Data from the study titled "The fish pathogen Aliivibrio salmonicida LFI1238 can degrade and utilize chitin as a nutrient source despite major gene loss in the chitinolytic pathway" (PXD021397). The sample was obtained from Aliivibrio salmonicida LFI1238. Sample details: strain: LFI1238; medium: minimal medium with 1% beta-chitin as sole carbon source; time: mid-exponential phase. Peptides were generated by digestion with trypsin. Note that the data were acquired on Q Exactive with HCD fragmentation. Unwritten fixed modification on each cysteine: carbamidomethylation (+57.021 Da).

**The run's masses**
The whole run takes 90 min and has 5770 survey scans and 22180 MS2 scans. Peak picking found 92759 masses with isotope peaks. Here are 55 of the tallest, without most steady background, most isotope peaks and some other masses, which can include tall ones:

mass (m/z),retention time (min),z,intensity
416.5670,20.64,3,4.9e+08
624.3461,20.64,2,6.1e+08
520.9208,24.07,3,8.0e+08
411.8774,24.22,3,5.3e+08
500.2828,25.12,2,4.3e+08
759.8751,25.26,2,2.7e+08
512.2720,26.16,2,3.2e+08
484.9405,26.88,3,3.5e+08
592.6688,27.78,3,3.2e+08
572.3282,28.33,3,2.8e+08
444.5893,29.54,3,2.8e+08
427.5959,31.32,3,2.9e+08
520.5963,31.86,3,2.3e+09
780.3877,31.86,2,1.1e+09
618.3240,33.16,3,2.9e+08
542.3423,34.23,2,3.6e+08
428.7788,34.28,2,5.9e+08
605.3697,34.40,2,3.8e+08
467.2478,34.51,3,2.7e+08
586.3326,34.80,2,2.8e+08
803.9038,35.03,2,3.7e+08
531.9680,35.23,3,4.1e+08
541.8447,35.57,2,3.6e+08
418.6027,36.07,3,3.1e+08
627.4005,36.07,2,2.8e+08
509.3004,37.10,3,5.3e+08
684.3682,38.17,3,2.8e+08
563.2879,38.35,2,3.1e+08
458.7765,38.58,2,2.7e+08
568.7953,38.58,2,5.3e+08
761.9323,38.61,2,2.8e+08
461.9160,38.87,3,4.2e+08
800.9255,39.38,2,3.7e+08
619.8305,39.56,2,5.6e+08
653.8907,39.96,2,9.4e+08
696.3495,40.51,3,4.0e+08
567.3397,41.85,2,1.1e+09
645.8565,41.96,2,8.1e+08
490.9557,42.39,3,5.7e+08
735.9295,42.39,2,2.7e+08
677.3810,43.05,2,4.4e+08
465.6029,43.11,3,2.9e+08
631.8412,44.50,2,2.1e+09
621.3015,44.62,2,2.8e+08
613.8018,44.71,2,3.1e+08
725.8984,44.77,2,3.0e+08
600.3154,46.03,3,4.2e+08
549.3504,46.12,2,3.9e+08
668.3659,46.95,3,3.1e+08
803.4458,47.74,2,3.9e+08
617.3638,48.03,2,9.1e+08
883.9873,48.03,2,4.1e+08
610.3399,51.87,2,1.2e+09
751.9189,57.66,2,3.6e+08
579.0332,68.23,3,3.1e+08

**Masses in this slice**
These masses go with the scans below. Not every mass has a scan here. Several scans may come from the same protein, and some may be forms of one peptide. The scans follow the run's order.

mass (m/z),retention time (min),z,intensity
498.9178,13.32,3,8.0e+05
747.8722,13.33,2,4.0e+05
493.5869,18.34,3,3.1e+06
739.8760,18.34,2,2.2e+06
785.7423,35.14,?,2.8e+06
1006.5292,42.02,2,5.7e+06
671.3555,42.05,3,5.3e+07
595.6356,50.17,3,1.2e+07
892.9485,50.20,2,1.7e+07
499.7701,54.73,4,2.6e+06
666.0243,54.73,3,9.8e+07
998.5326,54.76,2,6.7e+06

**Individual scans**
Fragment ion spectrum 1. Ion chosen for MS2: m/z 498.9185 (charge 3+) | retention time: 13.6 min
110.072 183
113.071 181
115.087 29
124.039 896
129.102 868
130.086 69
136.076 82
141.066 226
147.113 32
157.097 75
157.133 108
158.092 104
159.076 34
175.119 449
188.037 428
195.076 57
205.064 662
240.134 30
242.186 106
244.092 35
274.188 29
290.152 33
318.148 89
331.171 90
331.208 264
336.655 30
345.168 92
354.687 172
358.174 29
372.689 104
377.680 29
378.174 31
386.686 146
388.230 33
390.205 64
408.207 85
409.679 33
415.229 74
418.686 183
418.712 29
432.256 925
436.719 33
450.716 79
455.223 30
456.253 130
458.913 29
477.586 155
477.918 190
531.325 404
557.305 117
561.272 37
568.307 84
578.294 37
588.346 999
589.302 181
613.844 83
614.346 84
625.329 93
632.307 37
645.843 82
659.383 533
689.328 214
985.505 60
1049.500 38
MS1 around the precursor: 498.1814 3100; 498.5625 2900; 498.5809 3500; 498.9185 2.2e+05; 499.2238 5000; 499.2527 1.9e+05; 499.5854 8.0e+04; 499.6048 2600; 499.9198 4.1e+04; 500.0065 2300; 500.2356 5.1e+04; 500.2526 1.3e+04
Rank 1: GM(ox)IKDQM(ox)AGVTGVR
Confidence in the match: very high, 99%
Protein: Elongation factor G (fusA, B6ENH1)
Ion assignments:
m/z 129.102: internal GV-28
m/z 141.066: b2-64
m/z 157.097: internal GV
m/z 158.092: y1-17
m/z 159.076: internal TG
m/z 175.119: y1
m/z 205.064: b2
m/z 242.186: internal IK
m/z 244.092: internal DQ
m/z 274.188: y2
m/z 290.152: a3
m/z 318.148: b3
m/z 331.208: y3
m/z 336.655: b6-17(2+)
m/z 345.168: b6(2+)
m/z 409.679: b7-18(2+)
m/z 415.229: y4-17
m/z 418.686: b7(2+)
m/z 432.256: y4
m/z 477.586: precursor-64(3+)
m/z 477.918: precursor-64(3+) M+1
m/z 531.325: y5
m/z 557.305: y11-64(2+)
m/z 561.272: b5
m/z 588.346: y6
m/z 589.302: y11(2+)
m/z 613.844: y12-64(2+)
m/z 614.346: y12-64(2+) M+1
m/z 625.329: b6-64
m/z 645.843: y12(2+)
m/z 659.383: y7
m/z 689.328: b6
m/z 985.505: y10-64
m/z 1049.500: y10

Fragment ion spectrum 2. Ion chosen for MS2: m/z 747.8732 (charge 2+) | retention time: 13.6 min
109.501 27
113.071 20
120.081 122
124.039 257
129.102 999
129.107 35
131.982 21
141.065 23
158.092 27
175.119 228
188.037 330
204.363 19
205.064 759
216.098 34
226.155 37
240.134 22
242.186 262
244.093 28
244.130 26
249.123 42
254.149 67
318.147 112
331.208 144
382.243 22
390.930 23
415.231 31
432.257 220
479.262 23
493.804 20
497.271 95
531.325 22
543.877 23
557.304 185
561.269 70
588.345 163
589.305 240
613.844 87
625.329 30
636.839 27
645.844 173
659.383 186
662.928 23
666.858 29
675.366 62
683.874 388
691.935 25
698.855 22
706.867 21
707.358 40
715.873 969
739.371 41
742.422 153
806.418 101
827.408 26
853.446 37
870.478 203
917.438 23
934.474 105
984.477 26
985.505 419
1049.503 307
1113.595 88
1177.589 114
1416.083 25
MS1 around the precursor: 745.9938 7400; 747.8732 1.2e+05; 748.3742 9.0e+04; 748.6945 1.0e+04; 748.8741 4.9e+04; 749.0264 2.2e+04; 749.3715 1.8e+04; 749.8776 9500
The same neutral mass as scan 1, at another charge and at about the same time. The peaks in common include scan 1's y3, y4, y5, y6, y7, y10, y11(2+) and y12(2+).
Rank 1: GM(ox)IKDQM(ox)AGVTGVR
Confidence in the match: very high, 99%
Protein: Elongation factor G (fusA, B6ENH1)
Ion assignments:
m/z 141.065: b2-64
m/z 158.092: y1-17
m/z 175.119: y1
m/z 205.064: b2
m/z 254.149: b3-64
m/z 318.147: b3
m/z 331.208: y3
m/z 382.243: b4-64
m/z 415.231: y4-17
m/z 432.257: y4
m/z 497.271: b5-64
m/z 531.325: y5
m/z 557.304: y11-64(2+)
m/z 561.269: b5
m/z 588.345: y6
m/z 589.305: y11(2+)
m/z 613.844: y12-64(2+)
m/z 625.329: b6-64
m/z 636.839: y12-18(2+)
m/z 645.844: y12(2+)
m/z 659.383: y7
m/z 715.873: precursor-64(2+)
m/z 742.422: y8-64
m/z 806.418: y8
m/z 870.478: y9-64
m/z 934.474: y9
m/z 985.505: y10-64
m/z 1049.503: y10
m/z 1113.595: y11-64
m/z 1177.589: y11

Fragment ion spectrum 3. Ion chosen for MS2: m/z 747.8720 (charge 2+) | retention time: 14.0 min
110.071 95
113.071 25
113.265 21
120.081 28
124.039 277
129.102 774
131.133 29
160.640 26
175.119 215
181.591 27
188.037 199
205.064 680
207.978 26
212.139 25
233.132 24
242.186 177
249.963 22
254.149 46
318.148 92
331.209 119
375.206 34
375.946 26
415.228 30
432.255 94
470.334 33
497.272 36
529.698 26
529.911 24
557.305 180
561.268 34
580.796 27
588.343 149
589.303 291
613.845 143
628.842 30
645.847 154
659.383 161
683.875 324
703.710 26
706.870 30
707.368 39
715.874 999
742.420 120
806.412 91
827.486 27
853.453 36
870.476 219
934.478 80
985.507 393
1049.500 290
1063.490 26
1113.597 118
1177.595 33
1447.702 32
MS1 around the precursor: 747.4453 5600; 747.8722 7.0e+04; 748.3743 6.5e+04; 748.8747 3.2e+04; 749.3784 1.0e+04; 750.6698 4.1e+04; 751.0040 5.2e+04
The same precursor as scan 2 and at about the same time. Recurring here: scan 2's y6, y7, y8, y9, y10, y11, y11(2+) and y12(2+).
Rank 1: GM(ox)IKDQM(ox)AGVTGVR
Confidence in the match: very high, 99%
Protein: Elongation factor G (fusA, B6ENH1)
Ion assignments:
m/z 175.119: y1
m/z 205.064: b2
m/z 254.149: b3-64
m/z 318.148: b3
m/z 331.209: y3
m/z 415.228: y4-17
m/z 432.255: y4
m/z 497.272: b5-64
m/z 557.305: y11-64(2+)
m/z 561.268: b5
m/z 580.796: y11-17(2+)
m/z 588.343: y6
m/z 589.303: y11(2+)
m/z 613.845: y12-64(2+)
m/z 645.847: y12(2+)
m/z 659.383: y7
m/z 715.874: precursor-64(2+)
m/z 742.420: y8-64
m/z 806.412: y8
m/z 870.476: y9-64
m/z 934.478: y9
m/z 985.507: y10-64
m/z 1049.500: y10
m/z 1063.490: b10
m/z 1113.597: y11-64
m/z 1177.595: y11

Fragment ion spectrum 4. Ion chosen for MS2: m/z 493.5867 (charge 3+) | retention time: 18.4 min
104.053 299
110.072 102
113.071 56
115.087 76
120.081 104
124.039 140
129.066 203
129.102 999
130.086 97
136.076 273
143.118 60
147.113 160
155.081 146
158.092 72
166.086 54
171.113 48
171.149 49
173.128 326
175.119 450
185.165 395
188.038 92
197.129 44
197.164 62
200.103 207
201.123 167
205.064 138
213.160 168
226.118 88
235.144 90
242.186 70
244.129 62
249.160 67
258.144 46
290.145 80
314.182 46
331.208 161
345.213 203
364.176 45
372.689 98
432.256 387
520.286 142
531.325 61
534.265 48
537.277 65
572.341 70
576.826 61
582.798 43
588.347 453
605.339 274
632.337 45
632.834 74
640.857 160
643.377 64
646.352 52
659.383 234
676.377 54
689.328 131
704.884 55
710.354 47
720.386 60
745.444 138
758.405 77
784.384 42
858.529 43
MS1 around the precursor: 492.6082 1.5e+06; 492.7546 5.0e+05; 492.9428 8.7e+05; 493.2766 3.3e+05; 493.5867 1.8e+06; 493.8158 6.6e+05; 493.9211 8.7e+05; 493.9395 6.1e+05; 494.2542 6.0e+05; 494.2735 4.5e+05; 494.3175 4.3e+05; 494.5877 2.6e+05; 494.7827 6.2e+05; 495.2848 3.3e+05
Relative to scan 3, this peptide measures about 15.99 Da lighter. The peaks in common include that scan's b2, y1, y3, y4, y6 and y7.
Rank 1: GM(ox)IKDQMAGVTGVR
Confidence in the match: very high, 99%
Protein: Elongation factor G (fusA, B6ENH1)
Ion assignments:
m/z 104.053: M immonium
m/z 158.092: y1-17
m/z 175.119: y1
m/z 205.064: b2
m/z 258.144: internal GVT
m/z 314.182: y3-17
m/z 331.208: y3
m/z 432.256: y4
m/z 531.325: y5
m/z 588.347: y6
m/z 659.383: y7
m/z 689.328: b6

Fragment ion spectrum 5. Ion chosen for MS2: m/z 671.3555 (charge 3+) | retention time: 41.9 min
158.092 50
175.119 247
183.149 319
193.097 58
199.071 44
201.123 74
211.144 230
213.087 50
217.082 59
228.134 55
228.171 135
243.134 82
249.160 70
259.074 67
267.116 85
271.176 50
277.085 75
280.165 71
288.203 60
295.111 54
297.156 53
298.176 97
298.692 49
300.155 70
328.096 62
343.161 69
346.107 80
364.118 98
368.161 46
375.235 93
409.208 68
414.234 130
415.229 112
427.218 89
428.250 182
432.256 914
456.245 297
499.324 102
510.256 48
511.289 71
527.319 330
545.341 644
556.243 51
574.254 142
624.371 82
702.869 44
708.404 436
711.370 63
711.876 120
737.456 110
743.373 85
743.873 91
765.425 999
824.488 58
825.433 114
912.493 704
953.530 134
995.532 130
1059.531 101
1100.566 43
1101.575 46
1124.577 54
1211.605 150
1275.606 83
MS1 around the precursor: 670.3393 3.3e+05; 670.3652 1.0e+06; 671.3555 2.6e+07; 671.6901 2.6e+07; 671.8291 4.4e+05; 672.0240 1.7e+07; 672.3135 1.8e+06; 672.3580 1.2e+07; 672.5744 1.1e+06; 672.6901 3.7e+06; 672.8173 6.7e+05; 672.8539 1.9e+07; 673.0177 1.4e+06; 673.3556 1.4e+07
Rank 1: VKADIPLSEM(ox)FGYIGSLR
Confidence in the match: very high, 99%
Protein: Elongation factor G (fusA, B6ENH1)
Ion assignments:
m/z 158.092: y1-17
m/z 175.119: y1
m/z 199.071: internal SE-18
m/z 201.123: internal LS
m/z 211.144: b2-17
m/z 217.082: internal SE
m/z 228.171: b2
m/z 259.074: internal EM(ox)-18
m/z 267.116: internal M(ox)F-28
m/z 271.176: y2-17
m/z 277.085: internal EM(ox)
m/z 280.165: internal PLS-18
m/z 288.203: y2
m/z 295.111: internal M(ox)F
m/z 298.176: internal PLS
m/z 300.155: internal ADI
m/z 346.107: internal SEM(ox)-18
m/z 364.118: internal SEM(ox)
m/z 368.161: internal FGY
m/z 375.235: y3
m/z 414.234: b4
m/z 415.229: y4-17
m/z 427.218: internal PLSE
m/z 428.250: internal KADI
m/z 432.256: y4
m/z 499.324: a5
m/z 527.319: b5
m/z 545.341: y5
m/z 574.254: internal PLSEM(ox)
m/z 624.371: b6
m/z 708.404: y6
m/z 711.370: y13-64(2+)
m/z 737.456: b7
m/z 743.373: y13(2+)
m/z 743.873: y13(2+) M+1
m/z 765.425: y7
m/z 824.488: b8
m/z 912.493: y8
m/z 953.530: b9
m/z 995.532: y9-64
m/z 1059.531: y9
m/z 1100.566: b10
m/z 1101.575: b10 M+1
m/z 1124.577: y10-64
m/z 1211.605: y11-64
m/z 1275.606: y11

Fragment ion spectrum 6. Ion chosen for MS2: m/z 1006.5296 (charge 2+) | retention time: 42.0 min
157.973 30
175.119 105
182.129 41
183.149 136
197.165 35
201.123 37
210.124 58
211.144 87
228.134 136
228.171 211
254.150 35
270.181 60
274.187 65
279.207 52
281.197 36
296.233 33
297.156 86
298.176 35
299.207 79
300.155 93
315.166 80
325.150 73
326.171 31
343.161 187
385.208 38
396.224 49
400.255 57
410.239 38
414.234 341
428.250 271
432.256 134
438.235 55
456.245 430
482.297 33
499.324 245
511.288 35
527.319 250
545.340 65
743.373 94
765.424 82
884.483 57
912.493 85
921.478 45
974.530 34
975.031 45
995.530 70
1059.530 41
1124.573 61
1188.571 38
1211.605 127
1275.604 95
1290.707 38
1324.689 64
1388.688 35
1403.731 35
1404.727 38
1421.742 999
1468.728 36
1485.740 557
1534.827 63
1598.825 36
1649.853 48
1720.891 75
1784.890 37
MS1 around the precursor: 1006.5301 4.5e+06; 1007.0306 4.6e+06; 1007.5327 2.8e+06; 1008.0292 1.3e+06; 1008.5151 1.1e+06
Same neutral mass as scan 5, in a different charge state and at about the same time. Shared peaks include scan 5's y1, y4, y5, y7, y8, y9, y11 and y13(2+).
Rank 1: VKADIPLSEM(ox)FGYIGSLR
Confidence in the match: very high, 99%
Protein: Elongation factor G (fusA, B6ENH1)
Ion assignments:
m/z 175.119: y1
m/z 211.144: b2-17
m/z 228.171: b2
m/z 281.197: b3-18
m/z 298.176: internal PLS
m/z 299.207: b3
m/z 300.155: internal ADI
m/z 315.166: internal KAD
m/z 326.171: internal DIP
m/z 396.224: b4-18
m/z 414.234: b4
m/z 428.250: internal KADI
m/z 432.256: y4
m/z 499.324: a5
m/z 527.319: b5
m/z 545.340: y5
m/z 743.373: y13(2+)
m/z 765.424: y7
m/z 912.493: y8
m/z 974.530: precursor-64(2+)
m/z 975.031: precursor-64(2+) M+1
m/z 995.530: y9-64
m/z 1059.530: y9
m/z 1124.573: y10-64
m/z 1188.571: y10
m/z 1211.605: y11-64
m/z 1275.604: y11
m/z 1324.689: y12-64
m/z 1388.688: y12
m/z 1421.742: y13-64
m/z 1485.740: y13
m/z 1534.827: y14-64
m/z 1598.825: y14
m/z 1649.853: y15-64
m/z 1720.891: y16-64
m/z 1784.890: y16

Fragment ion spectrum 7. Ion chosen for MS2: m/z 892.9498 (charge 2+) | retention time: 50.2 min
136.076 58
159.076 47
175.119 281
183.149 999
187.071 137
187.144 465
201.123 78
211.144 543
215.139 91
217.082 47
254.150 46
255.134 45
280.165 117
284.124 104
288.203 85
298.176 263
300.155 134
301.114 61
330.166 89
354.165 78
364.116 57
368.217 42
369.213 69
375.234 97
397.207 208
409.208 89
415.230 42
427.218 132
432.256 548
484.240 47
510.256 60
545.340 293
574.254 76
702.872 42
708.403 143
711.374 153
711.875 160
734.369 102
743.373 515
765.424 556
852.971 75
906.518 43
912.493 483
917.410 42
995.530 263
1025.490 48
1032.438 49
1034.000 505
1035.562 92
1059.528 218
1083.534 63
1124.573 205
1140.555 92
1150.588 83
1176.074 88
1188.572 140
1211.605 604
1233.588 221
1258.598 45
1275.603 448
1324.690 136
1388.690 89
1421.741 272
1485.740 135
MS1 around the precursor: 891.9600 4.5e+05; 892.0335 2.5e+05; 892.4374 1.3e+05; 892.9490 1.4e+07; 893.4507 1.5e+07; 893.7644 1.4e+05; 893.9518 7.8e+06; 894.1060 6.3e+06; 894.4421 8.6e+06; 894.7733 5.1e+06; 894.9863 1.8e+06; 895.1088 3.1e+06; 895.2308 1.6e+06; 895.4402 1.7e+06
Compared with scan 6, this peptide measures about 227.16 Da lighter. The peaks in common include scan 6's y7, y8, y9, y10, y11, y12, y13 and y13(2+). Shifted by that mass: scan 6's b4 to 187.071 (b2 here), b5 to 300.155 (b3 here).
Rank 1: ADIPLSEM(ox)FGYIGSLR
Confidence in the match: very high, 99%
Protein: Elongation factor G (fusA, B6ENH1)
Ion assignments:
m/z 136.076: Y immonium
m/z 159.076: a2
m/z 175.119: y1
m/z 183.149: internal IP-28
m/z 187.071: b2
m/z 201.123: internal LS
m/z 211.144: internal IP
m/z 217.082: internal SE
m/z 280.165: internal PLS-18
m/z 288.203: y2
m/z 298.176: internal PLS
m/z 300.155: b3
m/z 330.166: internal LSE
m/z 364.116: internal SEM(ox)
m/z 369.213: a4
m/z 375.234: y3
m/z 397.207: b4
m/z 415.230: y4-17
m/z 427.218: internal PLSE
m/z 432.256: y4
m/z 545.340: y5
m/z 574.254: internal PLSEM(ox)
m/z 708.403: y6
m/z 711.374: y13-64(2+)
m/z 711.875: y13-64(2+) M+1
m/z 734.369: y13-18(2+)
m/z 743.373: y13(2+)
m/z 765.424: y7
m/z 912.493: y8
m/z 995.530: y9-64
m/z 1059.528: y9
m/z 1124.573: y10-64
m/z 1188.572: y10
m/z 1211.605: y11-64
m/z 1275.603: y11
m/z 1324.690: y12-64
m/z 1388.690: y12
m/z 1421.741: y13-64
m/z 1485.740: y13

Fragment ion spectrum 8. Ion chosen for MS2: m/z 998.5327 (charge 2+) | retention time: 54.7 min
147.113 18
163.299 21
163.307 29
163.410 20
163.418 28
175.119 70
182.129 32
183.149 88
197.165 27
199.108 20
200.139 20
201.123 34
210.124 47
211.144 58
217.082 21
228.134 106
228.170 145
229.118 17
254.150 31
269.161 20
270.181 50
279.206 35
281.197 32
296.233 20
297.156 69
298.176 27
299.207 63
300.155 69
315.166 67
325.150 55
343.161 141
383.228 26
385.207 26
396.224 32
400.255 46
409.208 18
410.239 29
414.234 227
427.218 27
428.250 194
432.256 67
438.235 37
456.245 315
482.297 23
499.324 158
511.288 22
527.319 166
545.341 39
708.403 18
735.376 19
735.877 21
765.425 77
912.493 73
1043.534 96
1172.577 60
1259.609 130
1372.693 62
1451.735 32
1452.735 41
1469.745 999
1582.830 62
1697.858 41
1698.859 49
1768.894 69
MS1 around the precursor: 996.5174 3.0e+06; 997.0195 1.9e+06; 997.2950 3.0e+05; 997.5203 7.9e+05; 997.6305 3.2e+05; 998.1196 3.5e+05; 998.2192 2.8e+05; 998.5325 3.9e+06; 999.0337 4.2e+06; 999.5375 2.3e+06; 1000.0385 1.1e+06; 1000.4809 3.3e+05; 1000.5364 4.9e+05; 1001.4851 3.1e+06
Against scan 6, the neutral mass is about 15.99 Da lighter. Shared peaks include scan 6's b3, b4, b5, y1, y4, y5, y7 and y8. Shifted by that mass: that scan's y9 to 1043.534, y10 to 1172.577, y11 to 1259.609, y12 to 1372.693, y13 to 1469.745.
Rank 1: VKADIPLSEMFGYIGSLR
Confidence in the match: very high, 99%
Protein: Elongation factor G (fusA, B6ENH1)
Ion assignments:
m/z 175.119: y1
m/z 200.139: internal KA
m/z 201.123: internal LS
m/z 211.144: b2-17
m/z 217.082: internal SE
m/z 228.170: b2
m/z 229.118: internal DI
m/z 281.197: b3-18
m/z 298.176: internal PLS
m/z 299.207: b3
m/z 300.155: internal ADI
m/z 315.166: internal KAD
m/z 396.224: b4-18
m/z 414.234: b4
m/z 427.218: internal PLSE
m/z 428.250: internal KADI
m/z 432.256: y4
m/z 499.324: a5
m/z 527.319: b5
m/z 545.341: y5
m/z 708.403: y6
m/z 735.376: y13(2+)
m/z 735.877: y13(2+) M+1
m/z 765.425: y7
m/z 912.493: y8
m/z 1043.534: y9
m/z 1172.577: y10
m/z 1259.609: y11
m/z 1372.693: y12
m/z 1451.735: b13
m/z 1452.735: b13 M+1
m/z 1469.745: y13
m/z 1582.830: y14
m/z 1697.858: y15
m/z 1698.859: y15 M+1
m/z 1768.894: y16

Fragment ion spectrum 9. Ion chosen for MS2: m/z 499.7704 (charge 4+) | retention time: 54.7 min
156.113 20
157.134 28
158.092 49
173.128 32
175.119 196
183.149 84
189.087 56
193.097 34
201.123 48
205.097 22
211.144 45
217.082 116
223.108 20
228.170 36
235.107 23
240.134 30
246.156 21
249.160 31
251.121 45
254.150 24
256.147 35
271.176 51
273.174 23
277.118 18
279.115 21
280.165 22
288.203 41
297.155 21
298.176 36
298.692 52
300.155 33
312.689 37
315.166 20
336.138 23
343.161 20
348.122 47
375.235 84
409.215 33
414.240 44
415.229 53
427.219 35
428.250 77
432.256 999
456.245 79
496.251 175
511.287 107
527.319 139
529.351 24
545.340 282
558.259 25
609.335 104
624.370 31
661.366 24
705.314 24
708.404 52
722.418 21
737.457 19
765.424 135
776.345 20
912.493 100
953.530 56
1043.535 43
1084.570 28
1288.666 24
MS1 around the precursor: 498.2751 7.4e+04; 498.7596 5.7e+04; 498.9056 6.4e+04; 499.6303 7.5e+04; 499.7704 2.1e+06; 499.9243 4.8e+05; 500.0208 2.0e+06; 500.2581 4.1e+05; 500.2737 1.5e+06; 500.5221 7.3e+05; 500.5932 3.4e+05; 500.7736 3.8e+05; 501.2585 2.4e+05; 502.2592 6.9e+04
Same neutral mass as scan 8, in a different charge state and at about the same time. The peaks in common include that scan's b5, y1, y4, y5, y6, y7, y8 and y9.
Rank 1: VKADIPLSEMFGYIGSLR
Confidence in the match: very high, 99%
Protein: Elongation factor G (fusA, B6ENH1)
Ion assignments:
m/z 158.092: y1-17
m/z 173.128: internal LS-28
m/z 175.119: y1
m/z 189.087: internal SE-28
m/z 201.123: internal LS
m/z 205.097: internal FG
m/z 211.144: b2-17
m/z 217.082: internal SE
m/z 228.170: b2
m/z 251.121: internal MF-28
m/z 271.176: y2-17
m/z 273.174: y5(2+)
m/z 279.115: internal MF
m/z 280.165: internal PLS-18
m/z 288.203: y2
m/z 298.176: internal PLS
m/z 312.689: b6(2+)
m/z 315.166: internal KAD
m/z 336.138: internal MFG
m/z 348.122: internal SEM
m/z 375.235: y3
m/z 415.229: y4-17
m/z 427.219: internal PLSE
m/z 428.250: internal KADI
m/z 432.256: y4
m/z 527.319: b5
m/z 545.340: y5
m/z 558.259: internal PLSEM
m/z 624.370: b6
m/z 708.404: y6
m/z 737.457: b7
m/z 765.424: y7
m/z 912.493: y8
m/z 953.530: b9
m/z 1043.535: y9
m/z 1084.570: b10
m/z 1288.666: b12
Apparently also in the isolation window: LADFEEALLSYAR (3+, m/z 499.92): y2 246.156, b3 300.155, y4 496.251, y5 609.335, y6 722.418, b7 776.345

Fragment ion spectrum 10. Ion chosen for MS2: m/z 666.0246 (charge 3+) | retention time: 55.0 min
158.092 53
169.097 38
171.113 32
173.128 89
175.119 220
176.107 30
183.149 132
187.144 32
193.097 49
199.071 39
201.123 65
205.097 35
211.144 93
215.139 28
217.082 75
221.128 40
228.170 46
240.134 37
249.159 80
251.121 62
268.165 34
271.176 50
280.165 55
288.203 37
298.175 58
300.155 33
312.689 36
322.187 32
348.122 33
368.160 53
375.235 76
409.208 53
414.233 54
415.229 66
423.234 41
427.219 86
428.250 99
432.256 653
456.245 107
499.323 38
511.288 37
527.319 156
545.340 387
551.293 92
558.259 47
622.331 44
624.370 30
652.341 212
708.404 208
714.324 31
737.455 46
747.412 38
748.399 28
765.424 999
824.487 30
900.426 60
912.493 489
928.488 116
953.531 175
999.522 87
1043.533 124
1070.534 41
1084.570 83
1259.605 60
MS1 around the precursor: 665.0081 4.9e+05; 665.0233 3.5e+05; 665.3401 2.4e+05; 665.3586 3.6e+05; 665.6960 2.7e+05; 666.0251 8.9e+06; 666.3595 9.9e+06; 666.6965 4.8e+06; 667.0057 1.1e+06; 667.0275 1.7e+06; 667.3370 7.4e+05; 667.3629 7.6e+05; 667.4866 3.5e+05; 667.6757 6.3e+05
Same neutral mass as scan 9, at another charge and at about the same time. The peaks in common include that scan's y2, y3, y4, y5, y6, y7, y8 and y9.
Rank 1: VKADIPLSEMFGYIGSLR
Confidence in the match: very high, 99%
Protein: Elongation factor G (fusA, B6ENH1)
Ion assignments:
m/z 158.092: y1-17
m/z 171.113: internal IG
m/z 173.128: internal LS-28
m/z 175.119: y1
m/z 199.071: internal SE-18
m/z 201.123: internal LS
m/z 205.097: internal FG
m/z 211.144: b2-17
m/z 217.082: internal SE
m/z 228.170: b2
m/z 271.176: y2-17
m/z 280.165: internal PLS-18
m/z 288.203: y2
m/z 298.175: internal PLS
m/z 300.155: internal ADI
m/z 312.689: b6(2+)
m/z 348.122: internal SEM
m/z 368.160: internal FGY
m/z 375.235: y3
m/z 414.233: b4
m/z 415.229: y4-17
m/z 427.219: internal PLSE
m/z 428.250: internal KADI
m/z 432.256: y4
m/z 499.323: a5
m/z 527.319: b5
m/z 545.340: y5
m/z 558.259: internal PLSEM
m/z 624.370: b6
m/z 708.404: y6
m/z 737.455: b7
m/z 747.412: y7-18
m/z 748.399: y7-17
m/z 765.424: y7
m/z 824.487: b8
m/z 912.493: y8
m/z 953.531: b9
m/z 1043.533: y9
m/z 1084.570: b10
m/z 1259.605: y11

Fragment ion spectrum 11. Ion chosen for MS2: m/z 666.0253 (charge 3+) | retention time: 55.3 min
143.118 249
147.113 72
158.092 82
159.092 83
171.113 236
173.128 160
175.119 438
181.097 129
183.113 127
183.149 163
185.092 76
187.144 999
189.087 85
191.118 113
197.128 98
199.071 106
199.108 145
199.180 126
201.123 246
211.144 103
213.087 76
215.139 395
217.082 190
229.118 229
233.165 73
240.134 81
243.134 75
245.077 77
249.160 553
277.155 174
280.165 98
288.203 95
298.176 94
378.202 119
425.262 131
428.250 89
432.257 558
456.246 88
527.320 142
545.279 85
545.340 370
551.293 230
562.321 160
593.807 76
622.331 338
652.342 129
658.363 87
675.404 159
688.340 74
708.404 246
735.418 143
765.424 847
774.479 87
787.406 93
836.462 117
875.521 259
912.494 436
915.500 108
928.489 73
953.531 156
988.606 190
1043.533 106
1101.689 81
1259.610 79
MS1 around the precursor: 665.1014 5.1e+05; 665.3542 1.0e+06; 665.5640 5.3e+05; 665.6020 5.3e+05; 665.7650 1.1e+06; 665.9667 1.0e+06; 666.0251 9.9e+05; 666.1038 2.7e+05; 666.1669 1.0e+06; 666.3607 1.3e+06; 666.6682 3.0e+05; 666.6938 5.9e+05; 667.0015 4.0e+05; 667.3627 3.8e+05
Same neutral mass as scan 9, at another charge. The peaks in common include scan 9's y1, y2, y4, y5, y6, y7, y8 and y9.
Rank 1: VKADIPLSEMFGYIGSLR
Confidence in the match: very high, 99%
Protein: Elongation factor G (fusA, B6ENH1)
Ion assignments:
m/z 158.092: y1-17
m/z 175.119: y1
m/z 199.108: b4-17(2+)
m/z 211.144: b2-17
m/z 280.165: internal PLS-18
m/z 288.203: y2
m/z 298.176: internal PLS
m/z 428.250: internal KADI
m/z 432.257: y4
m/z 527.320: b5
m/z 545.340: y5
m/z 708.404: y6
m/z 765.424: y7
m/z 912.494: y8
m/z 953.531: b9
m/z 1043.533: y9
m/z 1259.610: y11

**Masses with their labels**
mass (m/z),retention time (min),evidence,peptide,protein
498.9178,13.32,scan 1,GM(ox)IKDQM(ox)AGVTGVR,fusA
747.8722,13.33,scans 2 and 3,GM(ox)IKDQM(ox)AGVTGVR,fusA
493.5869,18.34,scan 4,GM(ox)IKDQMAGVTGVR,fusA
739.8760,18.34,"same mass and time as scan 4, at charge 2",GM(ox)IKDQMAGVTGVR,fusA
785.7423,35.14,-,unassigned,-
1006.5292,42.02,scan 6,VKADIPLSEM(ox)FGYIGSLR,fusA
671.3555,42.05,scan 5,VKADIPLSEM(ox)FGYIGSLR,fusA
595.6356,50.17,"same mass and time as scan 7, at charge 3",ADIPLSEM(ox)FGYIGSLR,fusA
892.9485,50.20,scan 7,ADIPLSEM(ox)FGYIGSLR,fusA
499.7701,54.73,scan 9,VKADIPLSEMFGYIGSLR,fusA
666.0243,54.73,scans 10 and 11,VKADIPLSEMFGYIGSLR,fusA
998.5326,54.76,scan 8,VKADIPLSEMFGYIGSLR,fusA

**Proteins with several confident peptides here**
- Scans 1, 2, 3, 4, 5, 6, 7, 8, 9, 10 and 11: 3 peptides of Elongation factor G (fusA, B6ENH1). These scans cover residues 625-656 of its 694 residues.